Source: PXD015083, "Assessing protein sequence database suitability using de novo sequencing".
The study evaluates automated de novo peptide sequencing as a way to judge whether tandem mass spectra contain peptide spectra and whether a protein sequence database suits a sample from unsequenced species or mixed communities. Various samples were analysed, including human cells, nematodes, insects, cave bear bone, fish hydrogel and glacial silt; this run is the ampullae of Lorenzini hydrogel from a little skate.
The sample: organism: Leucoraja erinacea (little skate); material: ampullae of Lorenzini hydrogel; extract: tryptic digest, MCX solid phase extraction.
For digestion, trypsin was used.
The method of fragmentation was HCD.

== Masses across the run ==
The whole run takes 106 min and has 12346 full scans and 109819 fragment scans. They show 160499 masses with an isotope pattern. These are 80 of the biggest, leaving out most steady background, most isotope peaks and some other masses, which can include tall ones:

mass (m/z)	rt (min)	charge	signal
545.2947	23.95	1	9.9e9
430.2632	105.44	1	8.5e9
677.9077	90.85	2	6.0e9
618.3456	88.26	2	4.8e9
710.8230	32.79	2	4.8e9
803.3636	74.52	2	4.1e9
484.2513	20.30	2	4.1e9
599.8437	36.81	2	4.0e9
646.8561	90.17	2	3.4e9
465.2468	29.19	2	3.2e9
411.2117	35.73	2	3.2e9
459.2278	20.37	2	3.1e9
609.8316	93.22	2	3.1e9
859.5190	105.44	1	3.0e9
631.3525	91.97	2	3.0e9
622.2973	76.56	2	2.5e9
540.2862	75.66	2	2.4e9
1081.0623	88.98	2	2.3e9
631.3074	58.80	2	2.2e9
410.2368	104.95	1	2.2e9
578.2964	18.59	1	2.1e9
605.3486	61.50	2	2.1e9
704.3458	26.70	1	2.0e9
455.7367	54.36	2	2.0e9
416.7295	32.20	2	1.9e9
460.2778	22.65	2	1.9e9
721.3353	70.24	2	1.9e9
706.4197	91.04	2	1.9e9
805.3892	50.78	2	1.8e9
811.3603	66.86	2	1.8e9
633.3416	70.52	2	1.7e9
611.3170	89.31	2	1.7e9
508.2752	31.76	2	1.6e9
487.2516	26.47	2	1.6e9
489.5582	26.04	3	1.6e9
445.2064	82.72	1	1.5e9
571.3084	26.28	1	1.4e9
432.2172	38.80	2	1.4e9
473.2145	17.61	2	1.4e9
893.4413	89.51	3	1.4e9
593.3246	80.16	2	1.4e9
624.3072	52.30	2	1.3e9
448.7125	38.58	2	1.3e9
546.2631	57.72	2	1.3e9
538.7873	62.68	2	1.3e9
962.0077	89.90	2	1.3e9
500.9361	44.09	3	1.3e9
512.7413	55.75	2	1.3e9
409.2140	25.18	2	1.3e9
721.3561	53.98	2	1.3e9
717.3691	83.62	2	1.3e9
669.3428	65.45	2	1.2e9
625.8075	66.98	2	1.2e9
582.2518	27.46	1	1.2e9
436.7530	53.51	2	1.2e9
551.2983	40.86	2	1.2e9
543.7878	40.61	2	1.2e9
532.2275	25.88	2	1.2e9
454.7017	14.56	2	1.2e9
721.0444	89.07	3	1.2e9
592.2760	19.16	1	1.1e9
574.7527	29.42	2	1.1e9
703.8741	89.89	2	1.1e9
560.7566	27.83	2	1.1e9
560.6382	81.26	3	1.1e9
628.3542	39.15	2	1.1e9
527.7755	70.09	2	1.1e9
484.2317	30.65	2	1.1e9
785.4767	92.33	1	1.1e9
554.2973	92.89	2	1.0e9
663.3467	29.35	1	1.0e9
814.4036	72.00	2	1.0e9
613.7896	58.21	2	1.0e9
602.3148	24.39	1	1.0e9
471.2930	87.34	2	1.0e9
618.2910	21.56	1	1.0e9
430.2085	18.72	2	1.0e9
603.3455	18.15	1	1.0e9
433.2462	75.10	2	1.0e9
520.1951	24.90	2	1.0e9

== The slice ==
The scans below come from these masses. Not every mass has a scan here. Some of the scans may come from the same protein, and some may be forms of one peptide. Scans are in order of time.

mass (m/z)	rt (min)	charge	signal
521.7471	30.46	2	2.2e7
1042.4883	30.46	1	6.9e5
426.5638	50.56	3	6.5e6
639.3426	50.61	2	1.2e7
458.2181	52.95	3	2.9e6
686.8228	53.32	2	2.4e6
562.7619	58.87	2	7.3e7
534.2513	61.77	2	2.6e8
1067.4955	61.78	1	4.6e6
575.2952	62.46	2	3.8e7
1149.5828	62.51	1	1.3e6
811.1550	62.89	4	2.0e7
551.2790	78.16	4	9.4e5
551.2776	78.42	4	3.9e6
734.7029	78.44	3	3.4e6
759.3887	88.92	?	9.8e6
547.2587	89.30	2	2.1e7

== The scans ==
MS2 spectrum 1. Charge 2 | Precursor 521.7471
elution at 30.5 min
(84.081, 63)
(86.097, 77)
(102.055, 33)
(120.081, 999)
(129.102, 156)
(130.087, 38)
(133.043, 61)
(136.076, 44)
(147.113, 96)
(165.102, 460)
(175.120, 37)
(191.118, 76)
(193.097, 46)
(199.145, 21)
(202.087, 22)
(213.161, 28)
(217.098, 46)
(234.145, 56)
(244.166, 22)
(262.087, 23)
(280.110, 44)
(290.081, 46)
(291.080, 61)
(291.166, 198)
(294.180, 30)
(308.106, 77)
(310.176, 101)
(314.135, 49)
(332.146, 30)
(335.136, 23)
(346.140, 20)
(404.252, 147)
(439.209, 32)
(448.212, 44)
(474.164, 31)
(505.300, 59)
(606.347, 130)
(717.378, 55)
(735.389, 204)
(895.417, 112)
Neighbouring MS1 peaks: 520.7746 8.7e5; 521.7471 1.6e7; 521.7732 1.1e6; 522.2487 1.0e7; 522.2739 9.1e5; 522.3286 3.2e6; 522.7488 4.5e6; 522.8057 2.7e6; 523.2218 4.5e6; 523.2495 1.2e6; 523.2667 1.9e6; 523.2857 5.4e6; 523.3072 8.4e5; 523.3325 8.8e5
ID: FC(cam)ETTIGSK
Est. probability: 99%
Fragment matches: 147.113: y1, 234.145: y2, 291.166: y3, 404.252: y4, 505.300: y5, 606.347: y6, 735.389: y7, 895.417: y8, 448.212: y8 2+, 308.106: b2, 129.102: y1-H2O, 130.087: y1-NH3, 717.378: y7-H2O, 439.209: y8-H2O 2+, 280.110: a2, 262.087: int C(cam)E-CO, 290.081: int C(cam)E, 314.135: int ETT-H2O, 332.146: int ETT, 84.081: K-NH3 immonium, 86.097: L/I immonium, 102.055: E immonium, 120.081: F immonium, 133.043: C(cam) immonium

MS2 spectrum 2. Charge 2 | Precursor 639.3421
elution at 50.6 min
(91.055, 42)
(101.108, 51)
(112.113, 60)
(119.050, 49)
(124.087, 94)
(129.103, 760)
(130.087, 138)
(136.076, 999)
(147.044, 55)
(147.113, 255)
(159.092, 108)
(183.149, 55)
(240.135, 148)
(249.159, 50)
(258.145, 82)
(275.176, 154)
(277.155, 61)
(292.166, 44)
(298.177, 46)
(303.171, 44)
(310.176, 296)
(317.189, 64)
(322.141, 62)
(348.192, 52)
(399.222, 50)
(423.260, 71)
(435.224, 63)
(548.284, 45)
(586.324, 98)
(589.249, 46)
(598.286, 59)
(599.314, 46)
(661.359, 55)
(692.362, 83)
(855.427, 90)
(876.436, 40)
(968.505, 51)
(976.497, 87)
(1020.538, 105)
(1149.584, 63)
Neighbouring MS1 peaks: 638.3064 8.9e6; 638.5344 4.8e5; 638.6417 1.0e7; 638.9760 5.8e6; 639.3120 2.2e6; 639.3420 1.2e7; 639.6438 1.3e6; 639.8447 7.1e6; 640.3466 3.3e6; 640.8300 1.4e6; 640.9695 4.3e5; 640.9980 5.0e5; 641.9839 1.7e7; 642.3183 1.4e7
ID: KESYAIYIYK
Est. probability: 99%
Fragment matches: 147.113: y1, 310.176: y2, 423.260: y3, 586.324: y4, 1020.538: y8, 1149.584: y9, 258.145: b2, 692.362: b6, 855.427: b7, 968.505: b8, 129.103: y1-H2O, 130.087: y1-NH3, 292.166: y2-H2O, 240.135: b2-H2O, 101.108: a1, 249.159: int IY-CO, 277.155: int IY, 322.141: int SYA, 348.192: int YAI, 435.224: int SYAI, 136.076: Y immonium

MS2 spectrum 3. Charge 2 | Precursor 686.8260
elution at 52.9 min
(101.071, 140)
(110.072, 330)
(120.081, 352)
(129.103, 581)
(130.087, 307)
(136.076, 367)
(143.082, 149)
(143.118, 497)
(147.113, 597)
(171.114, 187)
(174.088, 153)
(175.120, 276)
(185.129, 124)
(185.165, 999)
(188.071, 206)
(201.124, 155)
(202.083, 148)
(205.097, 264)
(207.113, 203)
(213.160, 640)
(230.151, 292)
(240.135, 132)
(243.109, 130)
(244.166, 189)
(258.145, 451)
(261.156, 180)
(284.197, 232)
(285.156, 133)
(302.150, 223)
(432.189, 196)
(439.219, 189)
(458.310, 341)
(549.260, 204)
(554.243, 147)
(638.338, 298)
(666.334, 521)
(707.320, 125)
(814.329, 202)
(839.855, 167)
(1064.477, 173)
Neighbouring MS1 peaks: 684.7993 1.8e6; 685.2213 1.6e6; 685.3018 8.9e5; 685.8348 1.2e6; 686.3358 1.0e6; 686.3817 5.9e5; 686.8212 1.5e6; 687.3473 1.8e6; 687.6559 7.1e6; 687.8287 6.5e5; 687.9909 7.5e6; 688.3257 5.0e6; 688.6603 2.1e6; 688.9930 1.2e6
ID: SRDHGLPGYNAW
Est. probability: 65%
Fragment matches: 205.097: y1, 707.320: y6, 666.334: b6, 549.260: b10 2+, 638.338: a6, 110.072: H immonium, 136.076: Y immonium

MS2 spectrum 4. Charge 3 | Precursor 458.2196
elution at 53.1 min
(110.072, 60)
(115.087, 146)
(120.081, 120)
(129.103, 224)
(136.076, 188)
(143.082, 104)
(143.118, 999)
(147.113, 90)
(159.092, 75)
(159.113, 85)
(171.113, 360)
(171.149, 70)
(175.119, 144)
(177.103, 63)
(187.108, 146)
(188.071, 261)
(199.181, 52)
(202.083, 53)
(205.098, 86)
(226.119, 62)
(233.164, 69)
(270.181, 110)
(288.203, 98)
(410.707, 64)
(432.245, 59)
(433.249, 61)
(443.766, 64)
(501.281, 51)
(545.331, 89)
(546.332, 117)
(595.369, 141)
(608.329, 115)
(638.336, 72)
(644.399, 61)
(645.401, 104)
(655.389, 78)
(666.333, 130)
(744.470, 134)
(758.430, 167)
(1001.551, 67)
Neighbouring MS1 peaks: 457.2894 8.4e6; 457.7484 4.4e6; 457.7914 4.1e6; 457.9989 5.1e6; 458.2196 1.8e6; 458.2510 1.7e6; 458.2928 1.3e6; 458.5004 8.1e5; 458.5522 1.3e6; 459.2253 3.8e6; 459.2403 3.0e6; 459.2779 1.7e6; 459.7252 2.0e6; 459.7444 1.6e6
ID: SRDHGLPGYNAW
Est. probability: 70%
Fragment matches: 205.098: y1, 666.333: b6, 410.707: b8 2+, 638.336: a6, 110.072: H immonium, 136.076: Y immonium, 159.092: W immonium

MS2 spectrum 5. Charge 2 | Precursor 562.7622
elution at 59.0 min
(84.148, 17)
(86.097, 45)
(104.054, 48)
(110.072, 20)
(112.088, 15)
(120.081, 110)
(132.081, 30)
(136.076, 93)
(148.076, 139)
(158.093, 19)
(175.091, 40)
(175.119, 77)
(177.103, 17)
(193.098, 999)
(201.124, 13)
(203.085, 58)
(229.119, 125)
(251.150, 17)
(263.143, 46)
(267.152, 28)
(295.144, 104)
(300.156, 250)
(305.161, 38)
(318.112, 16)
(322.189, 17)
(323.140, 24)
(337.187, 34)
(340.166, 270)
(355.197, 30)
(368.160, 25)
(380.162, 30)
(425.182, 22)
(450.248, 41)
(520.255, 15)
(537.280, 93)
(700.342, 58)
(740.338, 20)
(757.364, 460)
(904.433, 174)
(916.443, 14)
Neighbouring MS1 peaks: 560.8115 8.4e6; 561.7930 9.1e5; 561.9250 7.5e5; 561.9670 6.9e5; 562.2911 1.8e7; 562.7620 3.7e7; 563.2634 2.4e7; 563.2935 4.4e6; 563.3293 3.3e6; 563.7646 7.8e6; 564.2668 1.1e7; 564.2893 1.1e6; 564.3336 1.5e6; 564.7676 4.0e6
ID: (cam)-YFGYSGAFR
Est. probability: 85%
Fragment matches: 175.119: y1, 322.189: y2, 450.248: y4, 537.280: y5, 700.342: y6, 757.364: y7, 904.433: y8, 368.160: b2, 425.182: b3, 158.093: y1-NH3, 305.161: y2-NH3, 520.255: y5-NH3, 740.338: y7-NH3, 193.098: a1, 340.166: a2, 112.088: R-NH3 immonium, 120.081: F immonium, 136.076: Y immonium

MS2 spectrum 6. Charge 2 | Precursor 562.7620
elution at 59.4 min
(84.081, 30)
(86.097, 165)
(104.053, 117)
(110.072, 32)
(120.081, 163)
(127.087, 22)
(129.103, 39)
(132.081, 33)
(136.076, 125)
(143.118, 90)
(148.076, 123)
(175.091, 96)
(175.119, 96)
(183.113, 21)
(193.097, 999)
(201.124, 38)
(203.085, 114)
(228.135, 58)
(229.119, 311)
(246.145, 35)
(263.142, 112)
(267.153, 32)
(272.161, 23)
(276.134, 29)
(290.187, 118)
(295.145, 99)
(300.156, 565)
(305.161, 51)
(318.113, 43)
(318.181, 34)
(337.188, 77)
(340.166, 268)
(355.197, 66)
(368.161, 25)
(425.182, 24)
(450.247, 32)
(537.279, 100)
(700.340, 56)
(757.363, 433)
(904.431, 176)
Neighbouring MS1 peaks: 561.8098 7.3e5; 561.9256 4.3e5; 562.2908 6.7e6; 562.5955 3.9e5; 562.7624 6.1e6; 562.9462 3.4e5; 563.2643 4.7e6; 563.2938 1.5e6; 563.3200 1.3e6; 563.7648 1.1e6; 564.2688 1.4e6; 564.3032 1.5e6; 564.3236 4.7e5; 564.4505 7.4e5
The same precursor as scan 5 and at about the same time. Shared peaks include scan 5's b2, b3, y1, y4, y5, y6, y7 and y8.
ID: (cam)-YFGYSGAFR
Est. probability: 85%
Fragment matches: 175.119: y1, 450.247: y4, 537.279: y5, 700.340: y6, 757.363: y7, 904.431: y8, 368.161: b2, 425.182: b3, 305.161: y2-NH3, 193.097: a1, 340.166: a2, 276.134: int GAF, 120.081: F immonium, 136.076: Y immonium

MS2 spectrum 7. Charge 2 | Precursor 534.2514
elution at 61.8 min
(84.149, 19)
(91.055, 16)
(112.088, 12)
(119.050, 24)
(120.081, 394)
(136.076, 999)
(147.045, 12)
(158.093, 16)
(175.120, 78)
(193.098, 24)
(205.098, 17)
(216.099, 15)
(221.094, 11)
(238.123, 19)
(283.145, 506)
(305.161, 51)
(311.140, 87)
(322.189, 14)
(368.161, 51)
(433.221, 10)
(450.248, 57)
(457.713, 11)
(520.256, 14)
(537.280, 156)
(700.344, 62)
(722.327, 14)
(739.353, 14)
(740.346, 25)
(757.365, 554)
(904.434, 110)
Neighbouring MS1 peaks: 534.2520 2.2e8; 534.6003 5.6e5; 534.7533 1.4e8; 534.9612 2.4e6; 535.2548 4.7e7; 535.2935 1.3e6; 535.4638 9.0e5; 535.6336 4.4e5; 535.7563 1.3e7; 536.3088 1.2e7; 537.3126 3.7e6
Compared with scan 6, the neutral mass is about 57.02 Da lighter. Shared peaks include that scan's y1, y4, y5, y6, y7 and y8. Shifted by that mass: that scan's b2 to 311.140, b3 to 368.161.
ID: YFGYSGAFR
Est. probability: 99%
Fragment matches: 175.120: y1, 322.189: y2, 450.248: y4, 537.280: y5, 700.344: y6, 757.365: y7, 904.434: y8, 311.140: b2, 368.161: b3, 158.093: y1-NH3, 305.161: y2-NH3, 433.221: y4-NH3, 520.256: y5-NH3, 739.353: y7-H2O, 740.346: y7-NH3, 283.145: a2, 193.098: int GY-CO, 205.098: int FG, 216.099: int SGA, 221.094: int GY, 112.088: R-NH3 immonium, 120.081: F immonium, 136.076: Y immonium

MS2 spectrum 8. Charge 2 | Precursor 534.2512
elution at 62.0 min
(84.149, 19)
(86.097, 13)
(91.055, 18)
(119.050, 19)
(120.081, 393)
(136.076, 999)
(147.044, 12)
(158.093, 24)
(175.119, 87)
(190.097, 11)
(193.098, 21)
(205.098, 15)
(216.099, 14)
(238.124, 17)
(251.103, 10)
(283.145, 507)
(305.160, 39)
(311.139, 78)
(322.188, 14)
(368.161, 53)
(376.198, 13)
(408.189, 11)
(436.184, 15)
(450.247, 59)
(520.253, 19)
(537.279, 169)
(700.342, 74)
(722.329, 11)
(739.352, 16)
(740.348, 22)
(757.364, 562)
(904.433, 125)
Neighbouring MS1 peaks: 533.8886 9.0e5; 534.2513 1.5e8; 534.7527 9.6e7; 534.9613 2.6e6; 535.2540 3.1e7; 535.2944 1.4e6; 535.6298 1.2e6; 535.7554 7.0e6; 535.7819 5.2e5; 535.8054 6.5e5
The same precursor as scan 7 and at about the same time. Recurring here: that scan's b3, y1, y2, y4, y5, y6, y7 and y8.
ID: YFGYSGAFR
Est. probability: 99%
Fragment matches: 175.119: y1, 322.188: y2, 450.247: y4, 537.279: y5, 700.342: y6, 757.364: y7, 904.433: y8, 311.139: b2, 368.161: b3, 158.093: y1-NH3, 305.160: y2-NH3, 376.198: y3-NH3, 520.253: y5-NH3, 739.352: y7-H2O, 283.145: a2, 205.098: int FG, 216.099: int SGA, 251.103: int YS, 120.081: F immonium, 136.076: Y immonium

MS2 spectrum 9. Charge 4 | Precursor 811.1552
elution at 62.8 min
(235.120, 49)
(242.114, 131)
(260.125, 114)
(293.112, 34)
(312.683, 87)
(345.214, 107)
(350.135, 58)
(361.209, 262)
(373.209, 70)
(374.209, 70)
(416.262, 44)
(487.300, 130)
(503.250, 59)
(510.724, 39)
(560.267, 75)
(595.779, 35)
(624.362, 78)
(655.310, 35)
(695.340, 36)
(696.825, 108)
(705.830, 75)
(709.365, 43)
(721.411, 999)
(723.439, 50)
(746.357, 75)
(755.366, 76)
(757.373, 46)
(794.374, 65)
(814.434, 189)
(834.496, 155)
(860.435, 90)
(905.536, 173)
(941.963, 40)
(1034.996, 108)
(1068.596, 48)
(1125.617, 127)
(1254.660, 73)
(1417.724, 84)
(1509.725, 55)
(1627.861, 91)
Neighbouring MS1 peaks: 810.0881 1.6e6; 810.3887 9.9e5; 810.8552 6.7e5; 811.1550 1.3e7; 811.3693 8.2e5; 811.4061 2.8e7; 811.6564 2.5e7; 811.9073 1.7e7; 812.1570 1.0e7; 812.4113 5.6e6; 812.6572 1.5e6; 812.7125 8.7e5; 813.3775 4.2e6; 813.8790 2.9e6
ID: not identified

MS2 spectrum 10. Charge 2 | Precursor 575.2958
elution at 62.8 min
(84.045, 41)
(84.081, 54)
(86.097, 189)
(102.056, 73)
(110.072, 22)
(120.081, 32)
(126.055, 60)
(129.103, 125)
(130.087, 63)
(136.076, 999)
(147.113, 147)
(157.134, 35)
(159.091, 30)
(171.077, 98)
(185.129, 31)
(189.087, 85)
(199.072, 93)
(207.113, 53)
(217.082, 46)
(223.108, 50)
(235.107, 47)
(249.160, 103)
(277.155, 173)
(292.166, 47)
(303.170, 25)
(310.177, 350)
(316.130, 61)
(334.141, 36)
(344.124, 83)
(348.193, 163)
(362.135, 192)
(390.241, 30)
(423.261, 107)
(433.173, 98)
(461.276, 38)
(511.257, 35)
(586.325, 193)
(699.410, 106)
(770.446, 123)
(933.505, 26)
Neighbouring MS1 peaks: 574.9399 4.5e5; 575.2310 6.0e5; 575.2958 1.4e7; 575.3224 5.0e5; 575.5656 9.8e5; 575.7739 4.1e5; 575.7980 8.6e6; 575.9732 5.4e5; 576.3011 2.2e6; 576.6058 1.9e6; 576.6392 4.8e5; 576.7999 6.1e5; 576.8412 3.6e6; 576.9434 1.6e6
Against scan 2, this peptide measures about 128.09 Da lighter. Recurring here: that scan's y1, y2, y3 and y4.
ID: ESYAIYIYK
Est. probability: 99%
Fragment matches: 147.113: y1, 310.177: y2, 423.261: y3, 586.325: y4, 699.410: y5, 770.446: y6, 933.505: y7, 217.082: b2, 129.103: y1-H2O, 130.087: y1-NH3, 292.166: y2-H2O, 199.072: b2-H2O, 362.135: b3-H2O, 433.173: b4-H2O, 102.056: a1, 189.087: a2, 157.134: int AI-CO, 185.129: int AI, 207.113: int YA-CO, 235.107: int YA, 249.160: int IY-CO, 277.155: int IY, 348.193: int YAI, 390.241: int IYI, 461.276: int AIYI, 511.257: int YAIY, 84.045: E-H2O immonium, 84.081: K-NH3 immonium, 86.097: L/I immonium, 136.076: Y immonium

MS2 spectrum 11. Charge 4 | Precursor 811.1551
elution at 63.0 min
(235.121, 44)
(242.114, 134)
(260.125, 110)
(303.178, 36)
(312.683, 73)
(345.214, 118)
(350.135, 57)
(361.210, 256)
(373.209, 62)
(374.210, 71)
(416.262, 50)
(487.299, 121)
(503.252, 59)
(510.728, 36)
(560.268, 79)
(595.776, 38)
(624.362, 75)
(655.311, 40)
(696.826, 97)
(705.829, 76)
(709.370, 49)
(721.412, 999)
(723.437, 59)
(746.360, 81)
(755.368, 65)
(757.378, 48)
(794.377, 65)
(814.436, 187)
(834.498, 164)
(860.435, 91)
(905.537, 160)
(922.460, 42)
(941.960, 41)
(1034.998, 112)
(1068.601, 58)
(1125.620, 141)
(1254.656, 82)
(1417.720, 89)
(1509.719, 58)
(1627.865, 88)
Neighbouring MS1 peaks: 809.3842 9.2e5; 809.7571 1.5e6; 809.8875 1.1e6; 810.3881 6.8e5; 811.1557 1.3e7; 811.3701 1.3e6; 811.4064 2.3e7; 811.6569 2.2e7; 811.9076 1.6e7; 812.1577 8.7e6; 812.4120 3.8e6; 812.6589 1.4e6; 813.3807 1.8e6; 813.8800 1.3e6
ID: no peptide assigned

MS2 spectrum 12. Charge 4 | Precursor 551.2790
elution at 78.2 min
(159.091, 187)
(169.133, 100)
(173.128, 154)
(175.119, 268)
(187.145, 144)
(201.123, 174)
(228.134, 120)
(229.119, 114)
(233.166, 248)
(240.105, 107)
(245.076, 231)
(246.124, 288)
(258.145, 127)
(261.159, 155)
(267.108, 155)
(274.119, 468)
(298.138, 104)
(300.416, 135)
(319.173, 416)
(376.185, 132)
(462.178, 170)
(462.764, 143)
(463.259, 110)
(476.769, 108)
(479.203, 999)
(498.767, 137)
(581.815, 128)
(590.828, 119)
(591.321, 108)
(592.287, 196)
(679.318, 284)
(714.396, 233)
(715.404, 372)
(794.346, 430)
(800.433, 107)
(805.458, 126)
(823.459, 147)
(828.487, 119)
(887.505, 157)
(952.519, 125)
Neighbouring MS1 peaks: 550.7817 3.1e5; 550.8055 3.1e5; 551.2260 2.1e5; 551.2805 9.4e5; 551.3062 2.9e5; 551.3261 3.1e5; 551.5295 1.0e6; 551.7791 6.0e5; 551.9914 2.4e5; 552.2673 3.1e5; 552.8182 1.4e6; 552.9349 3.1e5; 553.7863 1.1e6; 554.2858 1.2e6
ID: Q(deam)HKPSIIFIDEVDSLC(cam)GSR
Est. probability: 98%
Fragment matches: 175.119: y1, 319.173: y3, 479.203: y4, 240.105: y4 2+, 592.287: y5, 679.318: y6, 794.346: y7, 267.108: b2, 805.458: b7, 952.519: b8, 476.769: b8 2+, 590.828: b10 2+, 462.178: y4-NH3, 581.815: b10-H2O 2+, 173.128: int SI-CO, 201.123: int SI, 229.119: int ID, 233.166: int IF-CO, 245.076: int DE, 261.159: int IF, 376.185: int FID

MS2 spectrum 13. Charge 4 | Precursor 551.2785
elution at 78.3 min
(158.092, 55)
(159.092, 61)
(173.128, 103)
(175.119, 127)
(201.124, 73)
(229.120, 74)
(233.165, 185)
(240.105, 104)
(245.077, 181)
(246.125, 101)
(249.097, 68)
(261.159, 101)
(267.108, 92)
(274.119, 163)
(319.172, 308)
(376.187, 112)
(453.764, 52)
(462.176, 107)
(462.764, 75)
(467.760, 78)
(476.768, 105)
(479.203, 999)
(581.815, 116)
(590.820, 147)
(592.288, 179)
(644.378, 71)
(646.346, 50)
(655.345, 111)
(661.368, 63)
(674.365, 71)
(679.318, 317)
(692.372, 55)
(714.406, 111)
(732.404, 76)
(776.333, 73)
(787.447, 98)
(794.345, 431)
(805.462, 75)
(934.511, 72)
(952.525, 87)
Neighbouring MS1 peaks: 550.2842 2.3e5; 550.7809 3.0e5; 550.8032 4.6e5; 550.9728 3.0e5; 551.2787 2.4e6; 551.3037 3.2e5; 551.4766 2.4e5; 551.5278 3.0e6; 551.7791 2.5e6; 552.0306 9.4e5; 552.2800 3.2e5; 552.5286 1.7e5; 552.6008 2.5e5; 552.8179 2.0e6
The same precursor as scan 12 and at about the same time. Shared peaks include that scan's b10 2+, y1, y3, y4, y4 2+, y5, y6 and y7.
ID: Q(deam)HKPSIIFIDEVDSLC(cam)GSR
Est. probability: 99%
Fragment matches: 175.119: y1, 319.172: y3, 479.203: y4, 240.105: y4 2+, 592.288: y5, 679.318: y6, 794.345: y7, 267.108: b2, 692.372: b6, 805.462: b7, 952.525: b8, 476.768: b8 2+, 590.820: b10 2+, 655.345: b11 2+, 158.092: y1-NH3, 462.176: y4-NH3, 776.333: y7-H2O, 249.097: b2-H2O, 674.365: b6-H2O, 787.447: b7-H2O, 934.511: b8-H2O, 467.760: b8-H2O 2+, 581.815: b10-H2O 2+, 173.128: int SI-CO, 201.124: int SI, 229.120: int ID, 233.165: int IF-CO, 245.077: int DE, 261.159: int IF, 376.187: int FID

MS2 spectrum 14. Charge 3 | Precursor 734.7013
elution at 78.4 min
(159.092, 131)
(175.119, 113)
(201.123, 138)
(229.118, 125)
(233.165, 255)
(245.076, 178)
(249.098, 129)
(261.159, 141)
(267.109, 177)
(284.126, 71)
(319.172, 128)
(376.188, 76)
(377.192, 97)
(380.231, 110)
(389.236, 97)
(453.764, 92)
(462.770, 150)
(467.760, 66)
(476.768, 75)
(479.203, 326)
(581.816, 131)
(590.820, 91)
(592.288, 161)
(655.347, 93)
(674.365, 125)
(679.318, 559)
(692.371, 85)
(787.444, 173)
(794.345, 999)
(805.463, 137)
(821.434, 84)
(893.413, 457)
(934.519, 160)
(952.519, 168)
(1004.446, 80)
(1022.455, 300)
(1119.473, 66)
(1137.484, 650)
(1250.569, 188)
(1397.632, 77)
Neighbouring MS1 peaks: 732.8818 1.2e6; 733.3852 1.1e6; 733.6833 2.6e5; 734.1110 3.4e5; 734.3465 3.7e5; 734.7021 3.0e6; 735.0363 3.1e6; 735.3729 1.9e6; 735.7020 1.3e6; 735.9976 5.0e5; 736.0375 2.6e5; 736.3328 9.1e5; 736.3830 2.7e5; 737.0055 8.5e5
Same neutral mass as scan 13, in a different charge state and at about the same time. Recurring here: scan 13's b10 2+, b11 2+, y1, y3, y4, y5, y6 and y7.
ID: Q(deam)HKPSIIFIDEVDSLC(cam)GSR
Est. probability: 99%
Fragment matches: 175.119: y1, 319.172: y3, 479.203: y4, 592.288: y5, 679.318: y6, 794.345: y7, 893.413: y8, 1022.455: y9, 1137.484: y10, 1250.569: y11, 1397.632: y12, 267.109: b2, 692.371: b6, 805.463: b7, 952.519: b8, 476.768: b8 2+, 590.820: b10 2+, 655.347: b11 2+, 1004.446: y9-H2O, 1119.473: y10-H2O, 249.098: b2-H2O, 377.192: b3-H2O, 674.365: b6-H2O, 787.444: b7-H2O, 934.519: b8-H2O, 467.760: b8-H2O 2+, 581.816: b10-H2O 2+, 201.123: int SI, 229.118: int ID, 233.165: int IF-CO, 245.076: int DE, 261.159: int IF, 376.188: int FID

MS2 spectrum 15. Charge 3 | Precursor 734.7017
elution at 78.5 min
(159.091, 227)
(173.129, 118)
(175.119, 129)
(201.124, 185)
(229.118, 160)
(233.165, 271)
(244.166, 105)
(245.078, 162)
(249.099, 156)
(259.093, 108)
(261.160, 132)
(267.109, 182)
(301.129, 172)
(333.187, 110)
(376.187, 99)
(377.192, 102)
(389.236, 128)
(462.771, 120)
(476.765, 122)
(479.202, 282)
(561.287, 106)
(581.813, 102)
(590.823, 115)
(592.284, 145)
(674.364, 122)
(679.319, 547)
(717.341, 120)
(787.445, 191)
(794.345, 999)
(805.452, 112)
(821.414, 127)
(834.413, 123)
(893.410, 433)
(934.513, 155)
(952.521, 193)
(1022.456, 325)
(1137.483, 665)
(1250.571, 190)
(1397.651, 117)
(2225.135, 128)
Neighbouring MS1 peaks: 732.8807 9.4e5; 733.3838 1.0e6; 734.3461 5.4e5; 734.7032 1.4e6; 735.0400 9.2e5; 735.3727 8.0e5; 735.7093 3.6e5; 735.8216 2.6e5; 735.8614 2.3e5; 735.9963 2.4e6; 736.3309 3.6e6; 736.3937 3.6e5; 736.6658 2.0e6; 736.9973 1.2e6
Same precursor as scan 14 and at about the same time. The peaks in common include that scan's y5, y6, y7, y8, y9, y10, y11 and y12.
ID: Q(deam)HKPSIIFIDEVDSLC(cam)GSR
Est. probability: 99%
Fragment matches: 175.119: y1, 479.202: y4, 592.284: y5, 679.319: y6, 794.345: y7, 893.410: y8, 1022.456: y9, 1137.483: y10, 1250.571: y11, 1397.651: y12, 267.109: b2, 805.452: b7, 952.521: b8, 476.765: b8 2+, 590.823: b10 2+, 249.099: b2-H2O, 377.192: b3-H2O, 561.287: b5-H2O, 674.364: b6-H2O, 787.445: b7-H2O, 934.513: b8-H2O, 581.813: b10-H2O 2+, 173.129: int SI-CO, 201.124: int SI, 229.118: int ID, 233.165: int IF-CO, 245.078: int DE, 261.160: int IF, 376.187: int FID

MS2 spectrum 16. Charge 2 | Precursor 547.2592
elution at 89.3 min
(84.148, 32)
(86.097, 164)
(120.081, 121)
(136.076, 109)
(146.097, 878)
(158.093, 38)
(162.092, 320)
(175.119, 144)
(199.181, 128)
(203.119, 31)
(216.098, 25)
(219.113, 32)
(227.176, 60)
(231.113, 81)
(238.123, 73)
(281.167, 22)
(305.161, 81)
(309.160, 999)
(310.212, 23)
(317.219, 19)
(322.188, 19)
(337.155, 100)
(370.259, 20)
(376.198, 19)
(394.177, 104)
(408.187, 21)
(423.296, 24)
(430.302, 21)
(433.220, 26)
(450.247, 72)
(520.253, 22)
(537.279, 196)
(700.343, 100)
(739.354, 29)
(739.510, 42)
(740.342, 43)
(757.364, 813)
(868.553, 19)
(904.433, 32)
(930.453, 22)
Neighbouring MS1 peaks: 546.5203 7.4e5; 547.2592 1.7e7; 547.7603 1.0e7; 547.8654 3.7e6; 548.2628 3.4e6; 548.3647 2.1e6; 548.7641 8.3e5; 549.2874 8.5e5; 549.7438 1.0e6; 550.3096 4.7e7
Compared with scan 7, this peptide measures about 26.02 Da heavier. Shared peaks include that scan's y1, y2, y4, y5, y6, y7 and y8. Shifted by that mass: scan 7's b2 to 337.155, b3 to 394.177.
ID: (+26)-YFGYSGAFR
Est. probability: 85%
Fragment matches: 175.119: y1, 322.188: y2, 450.247: y4, 537.279: y5, 700.343: y6, 757.364: y7, 904.433: y8, 337.155: b2, 394.177: b3, 158.093: y1-NH3, 305.161: y2-NH3, 376.198: y3-NH3, 433.220: y4-NH3, 520.253: y5-NH3, 739.354: y7-H2O, 740.342: y7-NH3, 162.092: a1, 309.160: a2, 216.098: int SGA, 219.113: int AF, 120.081: F immonium, 136.076: Y immonium

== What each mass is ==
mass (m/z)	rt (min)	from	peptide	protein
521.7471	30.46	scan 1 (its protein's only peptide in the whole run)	FC(cam)ETTIGSK	GPD1L (rests on one peptide)
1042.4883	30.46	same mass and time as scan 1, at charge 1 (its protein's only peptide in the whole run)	FC(cam)ETTIGSK	GPD1L (rests on one peptide)
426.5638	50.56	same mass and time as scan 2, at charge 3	KESYAIYIYK	Histone H2B (A0A1S3DIC0)
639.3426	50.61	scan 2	KESYAIYIYK	Histone H2B (A0A1S3DIC0)
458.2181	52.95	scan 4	SRDHGLPGYNAW (uncertain)	EPX (or a close relative), if the peptide is right
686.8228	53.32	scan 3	SRDHGLPGYNAW (uncertain)	EPX (or a close relative), if the peptide is right
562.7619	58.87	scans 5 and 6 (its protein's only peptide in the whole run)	(cam)-YFGYSGAFR	MELTF (rests on one peptide)
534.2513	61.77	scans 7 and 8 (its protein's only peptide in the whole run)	YFGYSGAFR	MELTF (rests on one peptide)
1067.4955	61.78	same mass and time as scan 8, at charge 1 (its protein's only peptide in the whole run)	YFGYSGAFR	MELTF (rests on one peptide)
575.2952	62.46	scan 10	ESYAIYIYK	Histone H2B (A0A1S3DIC0)
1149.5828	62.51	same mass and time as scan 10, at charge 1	ESYAIYIYK	Histone H2B (A0A1S3DIC0)
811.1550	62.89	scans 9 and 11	no label	-
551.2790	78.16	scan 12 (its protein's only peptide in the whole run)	Q(deam)HKPSIIFIDEVDSLC(cam)GSR	VPS4A (rests on one peptide)
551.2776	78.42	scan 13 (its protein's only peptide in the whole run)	Q(deam)HKPSIIFIDEVDSLC(cam)GSR	VPS4A (rests on one peptide)
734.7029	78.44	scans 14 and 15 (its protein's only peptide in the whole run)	Q(deam)HKPSIIFIDEVDSLC(cam)GSR	VPS4A (rests on one peptide)
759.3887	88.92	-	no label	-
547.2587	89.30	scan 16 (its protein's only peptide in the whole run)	(+26)-YFGYSGAFR	MELTF (rests on one peptide)

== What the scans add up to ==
- Scans 2 and 10: 2 peptides of Histone H2B (LOC103518304, A0A1S3DIC0, Diaphorina citri). These scans cover residues 35-44 of its 126 residues.